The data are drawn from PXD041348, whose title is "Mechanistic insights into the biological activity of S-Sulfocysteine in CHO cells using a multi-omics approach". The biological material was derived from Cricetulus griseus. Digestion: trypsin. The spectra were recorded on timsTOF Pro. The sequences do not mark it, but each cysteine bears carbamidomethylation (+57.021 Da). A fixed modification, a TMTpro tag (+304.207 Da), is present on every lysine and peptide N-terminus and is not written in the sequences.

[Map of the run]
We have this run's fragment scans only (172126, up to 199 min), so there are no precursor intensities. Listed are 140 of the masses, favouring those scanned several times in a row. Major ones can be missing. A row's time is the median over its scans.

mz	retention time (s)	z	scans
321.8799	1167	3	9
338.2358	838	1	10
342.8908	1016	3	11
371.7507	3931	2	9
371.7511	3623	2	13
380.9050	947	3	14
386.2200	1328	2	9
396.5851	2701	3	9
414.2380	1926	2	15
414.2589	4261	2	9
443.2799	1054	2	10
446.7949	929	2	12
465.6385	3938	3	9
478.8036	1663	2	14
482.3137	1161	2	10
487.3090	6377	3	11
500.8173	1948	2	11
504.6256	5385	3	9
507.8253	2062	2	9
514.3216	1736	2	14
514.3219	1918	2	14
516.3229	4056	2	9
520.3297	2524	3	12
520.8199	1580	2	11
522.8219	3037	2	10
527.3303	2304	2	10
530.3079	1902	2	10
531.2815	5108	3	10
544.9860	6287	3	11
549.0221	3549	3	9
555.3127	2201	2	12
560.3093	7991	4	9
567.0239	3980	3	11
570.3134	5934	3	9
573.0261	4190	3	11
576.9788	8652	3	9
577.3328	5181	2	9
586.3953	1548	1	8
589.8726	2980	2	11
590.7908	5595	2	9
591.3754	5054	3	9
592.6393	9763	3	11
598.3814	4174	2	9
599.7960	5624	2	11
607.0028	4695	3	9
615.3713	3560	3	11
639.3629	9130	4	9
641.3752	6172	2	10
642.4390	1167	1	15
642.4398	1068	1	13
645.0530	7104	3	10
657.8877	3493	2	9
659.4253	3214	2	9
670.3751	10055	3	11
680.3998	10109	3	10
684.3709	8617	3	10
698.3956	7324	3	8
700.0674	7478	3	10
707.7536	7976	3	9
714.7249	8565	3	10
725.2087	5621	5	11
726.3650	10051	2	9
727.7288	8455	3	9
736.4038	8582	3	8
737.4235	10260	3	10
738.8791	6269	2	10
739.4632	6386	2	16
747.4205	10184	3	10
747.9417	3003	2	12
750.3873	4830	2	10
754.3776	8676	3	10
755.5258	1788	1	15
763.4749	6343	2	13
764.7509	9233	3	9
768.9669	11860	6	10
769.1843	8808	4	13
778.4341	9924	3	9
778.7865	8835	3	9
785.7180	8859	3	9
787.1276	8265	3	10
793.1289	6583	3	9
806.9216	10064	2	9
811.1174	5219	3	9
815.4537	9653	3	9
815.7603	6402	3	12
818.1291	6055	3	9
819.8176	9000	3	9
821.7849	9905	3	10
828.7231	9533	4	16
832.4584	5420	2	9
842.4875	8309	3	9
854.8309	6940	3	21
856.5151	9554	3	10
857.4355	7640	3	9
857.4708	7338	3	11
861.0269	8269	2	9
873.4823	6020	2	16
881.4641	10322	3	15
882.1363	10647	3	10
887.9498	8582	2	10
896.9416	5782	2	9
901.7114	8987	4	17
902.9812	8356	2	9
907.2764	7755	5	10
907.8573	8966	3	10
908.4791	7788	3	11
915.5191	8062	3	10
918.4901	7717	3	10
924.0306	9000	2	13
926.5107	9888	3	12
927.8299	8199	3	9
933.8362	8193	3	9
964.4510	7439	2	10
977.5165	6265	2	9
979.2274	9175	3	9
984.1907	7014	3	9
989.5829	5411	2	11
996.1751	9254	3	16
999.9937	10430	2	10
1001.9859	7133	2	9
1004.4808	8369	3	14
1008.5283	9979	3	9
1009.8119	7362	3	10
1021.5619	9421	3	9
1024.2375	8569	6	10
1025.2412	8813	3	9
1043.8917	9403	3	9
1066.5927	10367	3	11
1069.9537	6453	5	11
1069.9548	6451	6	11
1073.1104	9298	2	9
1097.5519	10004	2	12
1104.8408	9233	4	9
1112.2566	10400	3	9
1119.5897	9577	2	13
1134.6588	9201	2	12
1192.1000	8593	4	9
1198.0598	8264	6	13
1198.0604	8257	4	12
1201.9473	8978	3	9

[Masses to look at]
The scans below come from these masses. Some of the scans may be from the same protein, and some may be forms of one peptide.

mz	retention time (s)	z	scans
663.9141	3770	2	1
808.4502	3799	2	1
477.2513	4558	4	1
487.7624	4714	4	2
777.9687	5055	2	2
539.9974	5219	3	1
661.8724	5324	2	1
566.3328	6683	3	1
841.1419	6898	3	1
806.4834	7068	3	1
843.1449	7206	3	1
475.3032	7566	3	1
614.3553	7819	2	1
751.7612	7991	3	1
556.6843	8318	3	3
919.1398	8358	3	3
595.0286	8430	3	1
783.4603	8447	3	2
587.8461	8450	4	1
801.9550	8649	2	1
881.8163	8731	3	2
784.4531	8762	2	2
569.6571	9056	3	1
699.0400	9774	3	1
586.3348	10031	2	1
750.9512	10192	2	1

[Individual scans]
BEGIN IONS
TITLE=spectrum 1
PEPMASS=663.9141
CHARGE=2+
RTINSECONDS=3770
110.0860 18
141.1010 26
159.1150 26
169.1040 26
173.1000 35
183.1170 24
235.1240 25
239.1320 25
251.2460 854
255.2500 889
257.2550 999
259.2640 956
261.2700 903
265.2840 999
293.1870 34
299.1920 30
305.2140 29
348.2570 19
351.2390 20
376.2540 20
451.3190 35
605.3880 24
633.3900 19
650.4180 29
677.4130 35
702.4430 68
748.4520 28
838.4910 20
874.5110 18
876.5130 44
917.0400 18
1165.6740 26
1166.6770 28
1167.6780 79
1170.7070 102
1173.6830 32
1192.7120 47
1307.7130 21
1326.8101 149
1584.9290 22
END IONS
Interpreted peaks: 451.32 -> y1; 650.42 -> y3; 838.49 -> y5; 376.25 -> b1; 677.41 -> b4; 748.45 -> b5; 876.51 -> b6; 633.39 -> y3-NH3; 348.26 -> a1; 305.21 -> cleaved tag
Peptide: ALSTAQK
Assignment confidence: fairly high, 90%

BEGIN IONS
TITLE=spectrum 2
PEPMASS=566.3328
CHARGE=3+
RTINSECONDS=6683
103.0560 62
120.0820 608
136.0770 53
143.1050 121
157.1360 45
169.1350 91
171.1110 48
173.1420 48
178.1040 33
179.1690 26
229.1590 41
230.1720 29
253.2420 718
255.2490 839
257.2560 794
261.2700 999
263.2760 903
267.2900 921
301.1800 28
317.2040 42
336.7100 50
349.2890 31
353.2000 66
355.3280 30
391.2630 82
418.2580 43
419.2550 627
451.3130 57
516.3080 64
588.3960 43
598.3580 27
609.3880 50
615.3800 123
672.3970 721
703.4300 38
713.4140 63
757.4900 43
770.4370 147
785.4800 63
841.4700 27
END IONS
Interpreted peaks: 451.31 -> y1; 713.41 -> y3; 770.44 -> y4; 841.47 -> y5; 419.26 -> b1; 516.31 -> b2; 615.38 -> b3; 672.40 -> b4; 785.48 -> b5; 391.26 -> a1; 757.49 -> a5; 120.08 -> Imm-F
Peptide: NPVGIAAGFDK
Assignment confidence: high, 99%

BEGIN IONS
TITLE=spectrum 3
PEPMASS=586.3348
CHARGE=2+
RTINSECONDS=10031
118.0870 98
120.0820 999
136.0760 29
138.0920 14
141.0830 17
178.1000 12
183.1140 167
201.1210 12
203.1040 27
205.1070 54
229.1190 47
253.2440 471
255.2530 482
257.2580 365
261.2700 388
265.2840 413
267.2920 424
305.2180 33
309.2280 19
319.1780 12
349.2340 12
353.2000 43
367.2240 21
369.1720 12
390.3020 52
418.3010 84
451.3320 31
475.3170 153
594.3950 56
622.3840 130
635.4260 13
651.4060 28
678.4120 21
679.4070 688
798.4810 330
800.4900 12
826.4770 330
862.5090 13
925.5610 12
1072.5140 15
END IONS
Interpreted peaks: 118.09 -> y1; 418.30 -> b1; 475.32 -> b2; 622.38 -> b3; 679.41 -> b4; 826.48 -> b5; 925.56 -> b6; 229.12 -> y2-H2O; 390.30 -> a1; 594.40 -> a3; 798.48 -> a5; 120.08 -> Imm-F
Peptide: LGFGFVEV
Assignment confidence: high, 99%

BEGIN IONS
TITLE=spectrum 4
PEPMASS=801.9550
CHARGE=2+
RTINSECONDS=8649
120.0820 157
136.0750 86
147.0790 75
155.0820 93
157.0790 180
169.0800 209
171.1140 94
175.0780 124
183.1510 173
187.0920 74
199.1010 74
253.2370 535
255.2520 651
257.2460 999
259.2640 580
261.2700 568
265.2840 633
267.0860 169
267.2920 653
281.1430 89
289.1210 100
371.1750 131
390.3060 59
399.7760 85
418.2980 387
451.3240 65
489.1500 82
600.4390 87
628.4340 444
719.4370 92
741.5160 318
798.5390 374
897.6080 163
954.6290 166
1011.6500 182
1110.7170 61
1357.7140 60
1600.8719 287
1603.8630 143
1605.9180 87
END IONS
Interpreted peaks: 418.30 -> b1; 628.43 -> b3; 741.52 -> b4; 798.54 -> b5; 897.61 -> b6; 954.63 -> b7; 1011.65 -> b8; 1110.72 -> b9; 390.31 -> a1; 600.44 -> a3
Peptide: IPIIGVGGVSSGQD
Assignment confidence: high, 99%

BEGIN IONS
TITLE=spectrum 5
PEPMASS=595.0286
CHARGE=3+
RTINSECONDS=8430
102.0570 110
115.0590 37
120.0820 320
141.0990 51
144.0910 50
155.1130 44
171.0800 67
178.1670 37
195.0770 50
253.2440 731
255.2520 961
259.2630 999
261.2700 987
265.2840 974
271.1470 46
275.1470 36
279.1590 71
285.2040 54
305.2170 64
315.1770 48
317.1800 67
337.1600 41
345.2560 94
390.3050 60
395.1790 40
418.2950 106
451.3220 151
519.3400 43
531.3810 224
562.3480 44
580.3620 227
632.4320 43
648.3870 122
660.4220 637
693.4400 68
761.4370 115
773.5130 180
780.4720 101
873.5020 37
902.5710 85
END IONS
Interpreted peaks: 451.32 -> y1; 580.36 -> y2; 693.44 -> y3; 780.47 -> y4; 418.30 -> b1; 531.38 -> b2; 660.42 -> b3; 773.51 -> b4; 562.35 -> y2-H2O; 390.31 -> a1; 632.43 -> a3
Peptide: ILELETSLEK
Assignment confidence: high, 99%

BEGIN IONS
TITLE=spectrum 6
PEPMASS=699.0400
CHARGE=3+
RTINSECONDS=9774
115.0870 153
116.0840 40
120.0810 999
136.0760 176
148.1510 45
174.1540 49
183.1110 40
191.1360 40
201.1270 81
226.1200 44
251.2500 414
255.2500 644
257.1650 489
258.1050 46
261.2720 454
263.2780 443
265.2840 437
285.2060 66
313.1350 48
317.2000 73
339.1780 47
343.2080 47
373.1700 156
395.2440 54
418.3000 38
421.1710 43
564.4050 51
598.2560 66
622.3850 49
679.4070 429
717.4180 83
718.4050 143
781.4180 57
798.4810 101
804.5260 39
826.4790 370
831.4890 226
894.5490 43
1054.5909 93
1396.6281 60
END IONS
Relative to scan 3, this peptide measures about 923.44 Da heavier. Shared peaks include scan 3's b1, b3, b4 and b5.
Interpreted peaks: 373.17 -> y3; 418.30 -> b1; 622.39 -> b3; 679.41 -> b4; 826.48 -> b5; 1054.59 -> b7; 258.11 -> y2-H2O; 798.48 -> a5; 120.08 -> Imm-F
Peptide: LGFGFVEVGSVTPQPQE
Assignment confidence: medium, 65%

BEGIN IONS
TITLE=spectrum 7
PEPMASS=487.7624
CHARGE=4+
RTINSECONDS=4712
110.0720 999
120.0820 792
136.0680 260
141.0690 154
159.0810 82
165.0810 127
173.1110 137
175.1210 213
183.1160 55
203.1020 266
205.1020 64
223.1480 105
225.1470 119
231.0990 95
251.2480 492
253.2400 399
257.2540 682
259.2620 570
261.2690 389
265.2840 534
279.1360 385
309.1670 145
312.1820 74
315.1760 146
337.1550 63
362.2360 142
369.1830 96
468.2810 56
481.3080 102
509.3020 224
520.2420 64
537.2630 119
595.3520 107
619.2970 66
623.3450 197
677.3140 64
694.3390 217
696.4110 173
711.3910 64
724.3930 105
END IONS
Interpreted peaks: 175.12 -> y1; 468.28 -> y3; 362.24 -> b1; 509.30 -> b2; 623.35 -> b3; 724.39 -> b4; 694.34 -> y6-NH3; 481.31 -> a2; 595.35 -> a3; 110.07 -> Imm-H; 120.08 -> Imm-F
Peptide: GFNTVTEAIGADHRR
Assignment confidence: fairly high, 90%

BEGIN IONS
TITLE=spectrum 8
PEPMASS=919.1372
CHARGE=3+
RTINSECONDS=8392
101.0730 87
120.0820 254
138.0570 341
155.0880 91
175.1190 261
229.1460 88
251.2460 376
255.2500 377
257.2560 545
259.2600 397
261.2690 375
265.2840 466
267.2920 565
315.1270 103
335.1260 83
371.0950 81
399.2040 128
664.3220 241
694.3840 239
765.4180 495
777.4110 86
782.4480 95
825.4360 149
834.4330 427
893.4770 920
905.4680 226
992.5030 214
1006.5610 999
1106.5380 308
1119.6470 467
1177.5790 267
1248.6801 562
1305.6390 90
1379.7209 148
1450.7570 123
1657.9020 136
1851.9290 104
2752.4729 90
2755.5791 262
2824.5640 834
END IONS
Interpreted peaks: 175.12 -> y1; 664.32 -> y6; 777.41 -> y7; 834.43 -> y8; 905.47 -> y9; 992.50 -> y10; 1106.54 -> y11; 1177.58 -> y12; 1305.64 -> y13; 694.38 -> b3; 765.42 -> b4; 893.48 -> b5; 1006.56 -> b6; 1119.65 -> b7; 1248.68 -> b8; 1379.72 -> b9; 1450.76 -> b10; 120.08 -> Imm-F
Peptide: QFNAQILEMAQANSAGISDTVSR
Assignment confidence: high, 99%

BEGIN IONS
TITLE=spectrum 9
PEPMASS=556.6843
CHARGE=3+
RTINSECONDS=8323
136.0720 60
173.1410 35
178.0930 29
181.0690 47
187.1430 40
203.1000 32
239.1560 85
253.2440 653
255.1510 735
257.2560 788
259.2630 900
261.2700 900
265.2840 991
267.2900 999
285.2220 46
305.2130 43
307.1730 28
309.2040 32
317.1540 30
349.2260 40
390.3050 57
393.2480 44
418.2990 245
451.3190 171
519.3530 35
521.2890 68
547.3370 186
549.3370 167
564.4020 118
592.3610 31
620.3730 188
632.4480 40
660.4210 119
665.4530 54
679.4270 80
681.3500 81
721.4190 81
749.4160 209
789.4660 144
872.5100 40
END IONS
Interpreted peaks: 451.32 -> y1; 564.40 -> y2; 665.45 -> y3; 418.30 -> b1; 547.34 -> b2; 660.42 -> b3; 789.47 -> b4; 872.51 -> b5-H2O; 390.31 -> a1; 519.35 -> a2; 305.21 -> cleaved tag
Peptide: LELETLTLK
Assignment confidence: fairly high, 90%

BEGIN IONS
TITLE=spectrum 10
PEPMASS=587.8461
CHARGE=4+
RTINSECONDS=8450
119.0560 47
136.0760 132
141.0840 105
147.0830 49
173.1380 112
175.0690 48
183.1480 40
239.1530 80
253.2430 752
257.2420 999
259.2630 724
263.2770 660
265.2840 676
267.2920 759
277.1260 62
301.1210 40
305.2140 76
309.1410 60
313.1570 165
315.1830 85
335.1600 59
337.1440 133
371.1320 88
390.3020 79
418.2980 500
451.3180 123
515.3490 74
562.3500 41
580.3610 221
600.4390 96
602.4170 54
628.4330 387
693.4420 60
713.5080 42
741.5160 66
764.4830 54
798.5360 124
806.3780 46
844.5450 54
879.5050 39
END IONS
Compared with scan 4, this peptide measures about 745.46 Da heavier. Shared peaks include scan 4's b1, b3, b4 and b5.
Interpreted peaks: 451.32 -> y1; 580.36 -> y2; 693.44 -> y3; 764.48 -> y4; 879.51 -> y5; 418.30 -> b1; 515.35 -> b2; 628.43 -> b3; 741.52 -> b4; 798.54 -> b5; 562.35 -> y2-H2O; 390.30 -> a1; 600.44 -> a3; 305.21 -> cleaved tag
Peptide: IPIIGVGGVSSGQDALEK
Assignment confidence: high, 99%

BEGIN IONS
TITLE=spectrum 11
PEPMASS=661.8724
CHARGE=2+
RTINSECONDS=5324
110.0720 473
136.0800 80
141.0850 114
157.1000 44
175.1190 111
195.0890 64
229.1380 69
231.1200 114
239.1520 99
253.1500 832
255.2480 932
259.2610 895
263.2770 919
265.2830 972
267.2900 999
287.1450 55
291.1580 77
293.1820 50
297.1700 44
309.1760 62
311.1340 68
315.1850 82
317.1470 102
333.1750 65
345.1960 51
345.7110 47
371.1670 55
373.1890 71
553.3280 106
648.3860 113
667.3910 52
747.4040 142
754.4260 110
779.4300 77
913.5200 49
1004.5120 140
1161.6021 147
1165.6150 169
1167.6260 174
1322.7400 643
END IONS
Interpreted peaks: 175.12 -> y1; 648.39 -> b3; 779.43 -> b4; 1322.74 -> precursor
Peptide: TLEMLQQR
Assignment confidence: fairly high, 90%

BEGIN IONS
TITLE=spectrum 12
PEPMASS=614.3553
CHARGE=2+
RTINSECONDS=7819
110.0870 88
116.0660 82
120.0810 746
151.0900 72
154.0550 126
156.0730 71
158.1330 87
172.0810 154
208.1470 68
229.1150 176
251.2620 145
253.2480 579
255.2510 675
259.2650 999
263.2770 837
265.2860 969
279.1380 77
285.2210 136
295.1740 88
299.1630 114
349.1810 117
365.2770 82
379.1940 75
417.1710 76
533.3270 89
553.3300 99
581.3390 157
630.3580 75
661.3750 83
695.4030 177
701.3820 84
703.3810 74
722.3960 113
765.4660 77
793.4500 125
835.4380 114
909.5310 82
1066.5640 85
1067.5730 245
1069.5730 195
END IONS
Interpreted peaks: no assignments
Peptide: no confident match

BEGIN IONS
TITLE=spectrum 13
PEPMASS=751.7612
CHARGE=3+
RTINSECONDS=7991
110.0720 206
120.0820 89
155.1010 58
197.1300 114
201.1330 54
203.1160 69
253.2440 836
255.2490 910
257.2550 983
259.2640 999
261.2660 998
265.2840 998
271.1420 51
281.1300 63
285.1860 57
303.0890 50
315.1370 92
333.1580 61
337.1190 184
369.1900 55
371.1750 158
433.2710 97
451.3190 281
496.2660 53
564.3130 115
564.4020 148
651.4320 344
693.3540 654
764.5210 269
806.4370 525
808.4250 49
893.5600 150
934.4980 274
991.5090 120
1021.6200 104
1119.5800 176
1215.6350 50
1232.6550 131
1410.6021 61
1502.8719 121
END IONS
Interpreted peaks: 451.32 -> y1; 564.40 -> y2; 651.43 -> y3; 764.52 -> y4; 893.56 -> y5; 1021.62 -> y6; 433.27 -> b1; 564.31 -> b2; 693.35 -> b3; 806.44 -> b4; 934.50 -> b5; 991.51 -> b6; 1119.58 -> b7; 1232.66 -> b8; 1215.64 -> b8-NH3
Peptide: QMELQGQLQELSLK
Assignment confidence: high, 99%

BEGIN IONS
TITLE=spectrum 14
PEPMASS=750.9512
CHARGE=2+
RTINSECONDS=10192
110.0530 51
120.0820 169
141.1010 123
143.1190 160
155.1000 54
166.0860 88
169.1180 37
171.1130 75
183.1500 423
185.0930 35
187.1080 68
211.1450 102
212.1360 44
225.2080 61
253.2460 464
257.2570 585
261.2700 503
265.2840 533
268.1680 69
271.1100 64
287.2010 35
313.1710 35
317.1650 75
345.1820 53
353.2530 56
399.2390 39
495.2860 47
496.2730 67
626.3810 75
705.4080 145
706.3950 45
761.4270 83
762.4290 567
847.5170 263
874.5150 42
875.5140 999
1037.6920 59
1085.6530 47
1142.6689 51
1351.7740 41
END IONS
Interpreted peaks: 626.38 -> y6; 705.41 -> b4; 762.43 -> b5; 875.51 -> b6; 1085.65 -> b8; 1142.67 -> b9; 1351.77 -> b11-H2O; 847.52 -> a6
Peptide: LTADGLPLGINL
Assignment confidence: medium, 75%

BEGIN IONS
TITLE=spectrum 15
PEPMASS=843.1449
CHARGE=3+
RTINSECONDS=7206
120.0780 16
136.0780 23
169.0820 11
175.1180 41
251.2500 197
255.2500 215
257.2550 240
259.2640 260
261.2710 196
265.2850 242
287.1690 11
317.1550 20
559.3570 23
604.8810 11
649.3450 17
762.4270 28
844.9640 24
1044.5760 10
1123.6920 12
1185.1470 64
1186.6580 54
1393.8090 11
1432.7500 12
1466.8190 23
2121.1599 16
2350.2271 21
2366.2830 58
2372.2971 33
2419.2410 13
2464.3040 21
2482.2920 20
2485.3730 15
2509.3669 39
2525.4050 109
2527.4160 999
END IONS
Interpreted peaks: 175.12 -> y1; 559.36 -> y5; 1466.82 -> y11; 649.35 -> b3; 762.43 -> b4; 1044.58 -> b7-NH3; 2527.42 -> precursor
Peptide: TNELLSVSGDKTDAILSR
Assignment confidence: fairly high, 90%

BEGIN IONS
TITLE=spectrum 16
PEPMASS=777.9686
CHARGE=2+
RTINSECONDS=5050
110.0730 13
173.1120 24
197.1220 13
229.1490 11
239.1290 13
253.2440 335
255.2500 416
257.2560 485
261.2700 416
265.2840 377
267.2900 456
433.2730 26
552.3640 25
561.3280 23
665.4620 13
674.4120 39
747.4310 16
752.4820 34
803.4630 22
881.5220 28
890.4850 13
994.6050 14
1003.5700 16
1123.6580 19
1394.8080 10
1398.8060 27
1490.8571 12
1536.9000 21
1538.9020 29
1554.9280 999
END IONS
Interpreted peaks: 552.36 -> y2; 752.48 -> y4; 881.52 -> y5; 994.61 -> y6; 433.27 -> b1; 561.33 -> b2; 674.41 -> b3; 890.49 -> b5; 1003.57 -> b6; 1554.93 -> precursor
Peptide: QQIESLTK
Assignment confidence: fairly high, 90%

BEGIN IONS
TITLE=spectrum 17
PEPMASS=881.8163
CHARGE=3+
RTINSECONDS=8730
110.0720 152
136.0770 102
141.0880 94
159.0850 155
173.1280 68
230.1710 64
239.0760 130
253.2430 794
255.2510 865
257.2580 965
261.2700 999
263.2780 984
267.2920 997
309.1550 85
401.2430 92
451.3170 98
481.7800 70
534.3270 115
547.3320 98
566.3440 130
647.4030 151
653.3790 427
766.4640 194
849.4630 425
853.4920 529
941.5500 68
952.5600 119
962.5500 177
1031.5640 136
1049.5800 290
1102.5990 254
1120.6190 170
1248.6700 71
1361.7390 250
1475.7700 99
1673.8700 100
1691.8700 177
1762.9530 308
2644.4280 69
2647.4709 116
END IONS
Interpreted peaks: 451.32 -> y1; 566.34 -> y2; 653.38 -> y3; 766.46 -> y4; 853.49 -> y5; 952.56 -> y6; 534.33 -> b2; 647.40 -> b3; 849.46 -> b5; 962.55 -> b6; 1049.58 -> b7; 1120.62 -> b8; 1248.67 -> b9; 1361.74 -> b10; 1691.87 -> b13; 1031.56 -> b7-H2O; 1102.60 -> b8-H2O; 1673.87 -> b13-H2O
Peptide: TQLSDLSAQLENSVSLSDK
Assignment confidence: high, 99%

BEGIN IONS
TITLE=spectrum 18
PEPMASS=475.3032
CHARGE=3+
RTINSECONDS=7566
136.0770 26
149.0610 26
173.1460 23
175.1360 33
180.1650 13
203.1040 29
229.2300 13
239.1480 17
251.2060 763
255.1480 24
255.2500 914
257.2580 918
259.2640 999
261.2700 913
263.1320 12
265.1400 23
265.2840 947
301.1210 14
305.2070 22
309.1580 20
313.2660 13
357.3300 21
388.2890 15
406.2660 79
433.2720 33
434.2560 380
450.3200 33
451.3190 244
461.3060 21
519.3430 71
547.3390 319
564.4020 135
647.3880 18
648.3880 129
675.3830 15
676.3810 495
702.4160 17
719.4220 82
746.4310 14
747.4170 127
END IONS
Interpreted peaks: 451.32 -> y1; 564.40 -> y2; 434.26 -> b1; 547.34 -> b2; 676.38 -> b3; 747.42 -> b4; 519.34 -> a2; 648.39 -> a3; 719.42 -> a4
Peptide: ELEALLK
Assignment confidence: high, 99%

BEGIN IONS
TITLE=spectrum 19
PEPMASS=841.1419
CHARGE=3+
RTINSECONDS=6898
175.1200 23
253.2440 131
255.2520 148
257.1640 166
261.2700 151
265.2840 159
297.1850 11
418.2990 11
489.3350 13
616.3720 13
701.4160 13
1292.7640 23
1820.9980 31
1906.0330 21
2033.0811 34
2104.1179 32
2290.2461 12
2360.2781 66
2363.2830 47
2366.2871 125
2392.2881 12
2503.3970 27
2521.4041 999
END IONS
Interpreted peaks: 175.12 -> y1; 616.37 -> y6; 1292.76 -> y9; 1821.00 -> y14; 2033.08 -> y16; 2104.12 -> y17; 418.30 -> b1; 489.34 -> b2; 701.42 -> b4; 1906.03 -> b12; 2521.40 -> precursor
Peptide: IAPDLTAQDKEDIASVAR
Assignment confidence: fairly high, 90%

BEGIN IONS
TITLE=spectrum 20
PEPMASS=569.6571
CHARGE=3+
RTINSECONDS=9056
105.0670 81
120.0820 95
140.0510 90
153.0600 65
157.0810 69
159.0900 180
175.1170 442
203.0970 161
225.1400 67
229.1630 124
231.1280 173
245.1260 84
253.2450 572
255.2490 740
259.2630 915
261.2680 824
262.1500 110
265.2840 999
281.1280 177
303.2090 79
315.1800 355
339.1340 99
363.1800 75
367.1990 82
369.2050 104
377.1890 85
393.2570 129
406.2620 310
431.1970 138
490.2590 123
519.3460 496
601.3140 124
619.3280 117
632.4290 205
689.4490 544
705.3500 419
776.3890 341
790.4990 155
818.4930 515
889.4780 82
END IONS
Interpreted peaks: 175.12 -> y1; 262.15 -> y2; 490.26 -> y4; 705.35 -> y6; 776.39 -> y7; 889.48 -> y8; 406.26 -> b1; 519.35 -> b2; 632.43 -> b3; 689.45 -> b4; 818.49 -> b5; 245.13 -> y2-NH3; 790.50 -> a5
Peptide: TLLGELASQLDSR
Assignment confidence: high, 99%

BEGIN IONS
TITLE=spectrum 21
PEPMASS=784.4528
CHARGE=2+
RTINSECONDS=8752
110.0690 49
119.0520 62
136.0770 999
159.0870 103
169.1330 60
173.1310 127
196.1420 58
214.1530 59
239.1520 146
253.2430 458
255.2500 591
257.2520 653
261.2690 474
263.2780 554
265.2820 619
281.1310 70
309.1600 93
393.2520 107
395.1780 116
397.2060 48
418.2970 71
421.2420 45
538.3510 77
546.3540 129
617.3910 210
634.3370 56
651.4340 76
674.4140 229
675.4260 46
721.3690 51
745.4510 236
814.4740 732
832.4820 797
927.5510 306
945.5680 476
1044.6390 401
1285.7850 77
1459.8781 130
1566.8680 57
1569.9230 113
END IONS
Interpreted peaks: 418.30 -> b1; 546.35 -> b2; 617.39 -> b3; 674.41 -> b4; 745.45 -> b5; 832.48 -> b6; 945.57 -> b7; 1044.64 -> b8; 1285.79 -> b10; 814.47 -> b6-H2O; 927.55 -> b7-H2O; 136.08 -> Imm-Y
Peptide: IQAGASLVQLYT
Assignment confidence: high, 99%

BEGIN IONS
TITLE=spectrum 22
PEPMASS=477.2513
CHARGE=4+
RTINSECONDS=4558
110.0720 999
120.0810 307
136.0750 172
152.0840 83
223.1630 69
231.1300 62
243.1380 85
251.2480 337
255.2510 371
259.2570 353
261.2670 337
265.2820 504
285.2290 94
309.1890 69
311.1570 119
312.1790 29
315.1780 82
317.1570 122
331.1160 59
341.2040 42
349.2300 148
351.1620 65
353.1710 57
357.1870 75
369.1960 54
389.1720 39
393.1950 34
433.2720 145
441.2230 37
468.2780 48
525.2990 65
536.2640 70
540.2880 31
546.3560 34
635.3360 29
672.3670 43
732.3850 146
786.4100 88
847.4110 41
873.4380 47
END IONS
Interpreted peaks: 312.18 -> y2; 441.22 -> y3; 540.29 -> y4; 468.28 -> b1; 525.30 -> b2; 672.37 -> b3; 786.41 -> b4; 873.44 -> b5; 110.07 -> Imm-H; 120.08 -> Imm-F; 136.08 -> Imm-Y
Peptide: YGFNSHGLSVVEHR
Assignment confidence: high, 99%

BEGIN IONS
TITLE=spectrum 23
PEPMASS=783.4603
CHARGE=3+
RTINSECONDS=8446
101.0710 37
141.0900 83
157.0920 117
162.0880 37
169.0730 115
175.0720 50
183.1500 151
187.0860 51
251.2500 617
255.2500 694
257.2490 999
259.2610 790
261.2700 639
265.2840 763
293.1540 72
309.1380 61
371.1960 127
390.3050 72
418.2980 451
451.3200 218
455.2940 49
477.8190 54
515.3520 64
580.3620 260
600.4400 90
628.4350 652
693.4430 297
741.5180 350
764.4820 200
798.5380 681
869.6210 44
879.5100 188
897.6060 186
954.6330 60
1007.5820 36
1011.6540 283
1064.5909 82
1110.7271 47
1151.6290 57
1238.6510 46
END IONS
The same neutral mass as scan 10, in a different charge state and at about the same time. The peaks in common include that scan's b3, b4, b5, y1, y2, y3, y4 and y5.
Interpreted peaks: 451.32 -> y1; 580.36 -> y2; 693.44 -> y3; 764.48 -> y4; 879.51 -> y5; 1007.58 -> y6; 1064.59 -> y7; 1151.63 -> y8; 1238.65 -> y9; 418.30 -> b1; 515.35 -> b2; 628.44 -> b3; 741.52 -> b4; 798.54 -> b5; 897.61 -> b6; 954.63 -> b7; 1011.65 -> b8; 1110.73 -> b9; 390.31 -> a1; 600.44 -> a3; 175.07 -> internal SS; 101.07 -> Imm-Q
Peptide: IPIIGVGGVSSGQDALEK
Assignment confidence: high, 99%

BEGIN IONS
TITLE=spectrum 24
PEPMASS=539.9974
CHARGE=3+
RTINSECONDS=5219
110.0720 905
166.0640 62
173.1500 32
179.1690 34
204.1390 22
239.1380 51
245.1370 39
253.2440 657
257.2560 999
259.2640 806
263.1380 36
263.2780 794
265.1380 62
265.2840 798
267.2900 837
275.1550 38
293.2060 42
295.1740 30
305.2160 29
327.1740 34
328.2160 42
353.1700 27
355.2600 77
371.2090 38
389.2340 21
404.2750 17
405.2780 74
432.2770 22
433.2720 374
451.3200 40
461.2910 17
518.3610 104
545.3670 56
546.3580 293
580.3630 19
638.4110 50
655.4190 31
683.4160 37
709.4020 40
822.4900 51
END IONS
Interpreted peaks: 451.32 -> y1; 580.36 -> y2; 709.40 -> y3; 822.49 -> y4; 433.27 -> b1; 546.36 -> b2; 683.42 -> b3; 405.28 -> a1; 518.36 -> a2; 655.42 -> a3; 110.07 -> Imm-H; 305.22 -> cleaved tag
Peptide: QIHILEEK
Assignment confidence: high, 99%

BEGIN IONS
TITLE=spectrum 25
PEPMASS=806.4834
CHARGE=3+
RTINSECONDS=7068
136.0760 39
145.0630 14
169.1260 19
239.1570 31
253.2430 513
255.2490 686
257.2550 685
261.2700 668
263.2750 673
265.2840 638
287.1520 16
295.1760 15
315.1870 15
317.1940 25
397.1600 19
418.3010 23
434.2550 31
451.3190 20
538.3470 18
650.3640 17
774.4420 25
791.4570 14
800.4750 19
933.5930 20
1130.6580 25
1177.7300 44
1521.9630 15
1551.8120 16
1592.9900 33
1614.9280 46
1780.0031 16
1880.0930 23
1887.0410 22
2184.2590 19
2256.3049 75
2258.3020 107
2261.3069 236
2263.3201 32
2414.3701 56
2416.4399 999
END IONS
Interpreted peaks: 451.32 -> y1; 538.35 -> y2; 1887.04 -> y11; 418.30 -> b1; 1880.09 -> b11; 800.48 -> precursor-H2O+++
Peptide: LLTLESEKEEVSK
Assignment confidence: fairly high, 90%

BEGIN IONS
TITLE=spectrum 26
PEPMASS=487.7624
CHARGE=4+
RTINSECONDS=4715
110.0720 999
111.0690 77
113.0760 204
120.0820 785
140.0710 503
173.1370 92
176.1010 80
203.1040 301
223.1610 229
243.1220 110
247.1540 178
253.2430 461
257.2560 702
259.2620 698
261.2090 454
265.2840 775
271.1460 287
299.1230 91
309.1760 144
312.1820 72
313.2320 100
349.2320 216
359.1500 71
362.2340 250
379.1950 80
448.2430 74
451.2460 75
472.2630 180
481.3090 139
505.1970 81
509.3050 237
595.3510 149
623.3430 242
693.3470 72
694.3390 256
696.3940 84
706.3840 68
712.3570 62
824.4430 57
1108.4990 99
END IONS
The same precursor as scan 7 and at about the same time. The peaks in common include that scan's b1, b2 and b3.
Interpreted peaks: 824.44 -> y7; 448.24 -> y8++; 362.23 -> b1; 509.31 -> b2; 623.34 -> b3; 451.25 -> y3-NH3; 693.35 -> y6-H2O; 694.34 -> y6-NH3; 706.38 -> b4-H2O; 481.31 -> a2; 595.35 -> a3; 110.07 -> Imm-H; 120.08 -> Imm-F
Peptide: GFNTVTEAIGADHRR
Assignment confidence: fairly high, 90%

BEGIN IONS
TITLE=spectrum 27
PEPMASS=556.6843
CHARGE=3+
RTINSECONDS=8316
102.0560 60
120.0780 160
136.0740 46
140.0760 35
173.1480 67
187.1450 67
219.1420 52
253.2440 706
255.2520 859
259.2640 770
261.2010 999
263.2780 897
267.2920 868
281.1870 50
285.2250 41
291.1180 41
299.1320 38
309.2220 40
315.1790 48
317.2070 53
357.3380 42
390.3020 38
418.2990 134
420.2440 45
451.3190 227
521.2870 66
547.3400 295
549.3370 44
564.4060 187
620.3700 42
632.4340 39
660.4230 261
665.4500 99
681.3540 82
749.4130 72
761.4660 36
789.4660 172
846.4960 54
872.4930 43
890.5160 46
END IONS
The same precursor as scan 9 and at about the same time. Shared peaks include that scan's b1, b2, b3, b4, y1, y2 and y3.
Interpreted peaks: 451.32 -> y1; 564.41 -> y2; 665.45 -> y3; 418.30 -> b1; 547.34 -> b2; 660.42 -> b3; 789.47 -> b4; 890.52 -> b5; 390.30 -> a1; 632.43 -> a3; 761.47 -> a4; 102.06 -> Imm-E
Peptide: LELETLTLK
Assignment confidence: high, 99%

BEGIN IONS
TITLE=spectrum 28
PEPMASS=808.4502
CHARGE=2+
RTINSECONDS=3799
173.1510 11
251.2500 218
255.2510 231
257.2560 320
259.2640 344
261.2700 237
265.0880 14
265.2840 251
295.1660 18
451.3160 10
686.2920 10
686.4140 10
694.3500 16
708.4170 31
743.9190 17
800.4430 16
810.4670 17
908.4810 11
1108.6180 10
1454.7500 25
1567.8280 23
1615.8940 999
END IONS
Interpreted peaks: 451.32 -> y1; 708.42 -> y3; 694.35 -> b3; 908.48 -> b5; 1615.89 -> precursor
Peptide: TCQTLEQK
Assignment confidence: fairly high, 90%

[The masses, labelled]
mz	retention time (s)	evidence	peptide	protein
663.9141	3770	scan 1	ALSTAQK	Golga4
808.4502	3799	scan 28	TCQTLEQK	Golga4
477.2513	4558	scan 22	YGFNSHGLSVVEHR	Dhodh
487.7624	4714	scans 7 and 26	GFNTVTEAIGADHRR	Dhodh
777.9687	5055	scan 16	QQIESLTK	Golga4
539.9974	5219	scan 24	QIHILEEK	Golga4
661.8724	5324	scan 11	TLEMLQQR	Golga4
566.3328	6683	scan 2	NPVGIAAGFDK	Dhodh
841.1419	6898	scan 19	IAPDLTAQDKEDIASVAR	Dhodh
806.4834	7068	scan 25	LLTLESEKEEVSK	Golga4
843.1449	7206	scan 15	TNELLSVSGDKTDAILSR	Golga4
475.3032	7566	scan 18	ELEALLK	Dhodh
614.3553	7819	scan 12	unassigned	-
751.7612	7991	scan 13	QMELQGQLQELSLK	Golga4
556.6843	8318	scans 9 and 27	LELETLTLK	Golga4
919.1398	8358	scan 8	QFNAQILEMAQANSAGISDTVSR	Golga4
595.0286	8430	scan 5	ILELETSLEK	Golga4
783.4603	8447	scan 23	IPIIGVGGVSSGQDALEK	Dhodh
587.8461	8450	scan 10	IPIIGVGGVSSGQDALEK	Dhodh
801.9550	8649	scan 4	IPIIGVGGVSSGQD	Dhodh
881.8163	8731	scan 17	TQLSDLSAQLENSVSLSDK	Golga4
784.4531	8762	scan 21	IQAGASLVQLYT	Dhodh
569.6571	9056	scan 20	TLLGELASQLDSR	Golga4
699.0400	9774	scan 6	LGFGFVEVGSVTPQPQE (uncertain)	Dhodh, if the peptide is right
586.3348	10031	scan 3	LGFGFVEV	Dhodh
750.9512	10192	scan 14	LTADGLPLGINL (uncertain)	Dhodh, if the peptide is right

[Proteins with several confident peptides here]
- Scans 1, 5, 8, 9, 11, 13, 15, 16, 17, 20, 24, 25, 27 and 28: 13 peptides of Golgin subfamily A member 4 isoform X2 (Golga4, A0A9J7FX88). These scans cover residues 335-342, 474-480, 624-633, 1044-1066, 1073-1080, 1126-1138, 1254-1266, 1278-1295, 1420-1438, 1453-1466, 1732-1739, 1889-1896 and 1913-1921 of its 2271 residues.
- Scans 2, 3, 4, 7, 10, 18, 19, 21, 22, 23 and 26: 9 peptides of Dihydroorotate dehydrogenase (quinone), mitochondrial (Dhodh, G3HAH3). These scans cover residues 89-99, 110-117, 146-159, 255-272, 327-356, 372-378 and 381-395 of its 395 residues. Scans 6 and 14 may belong here too.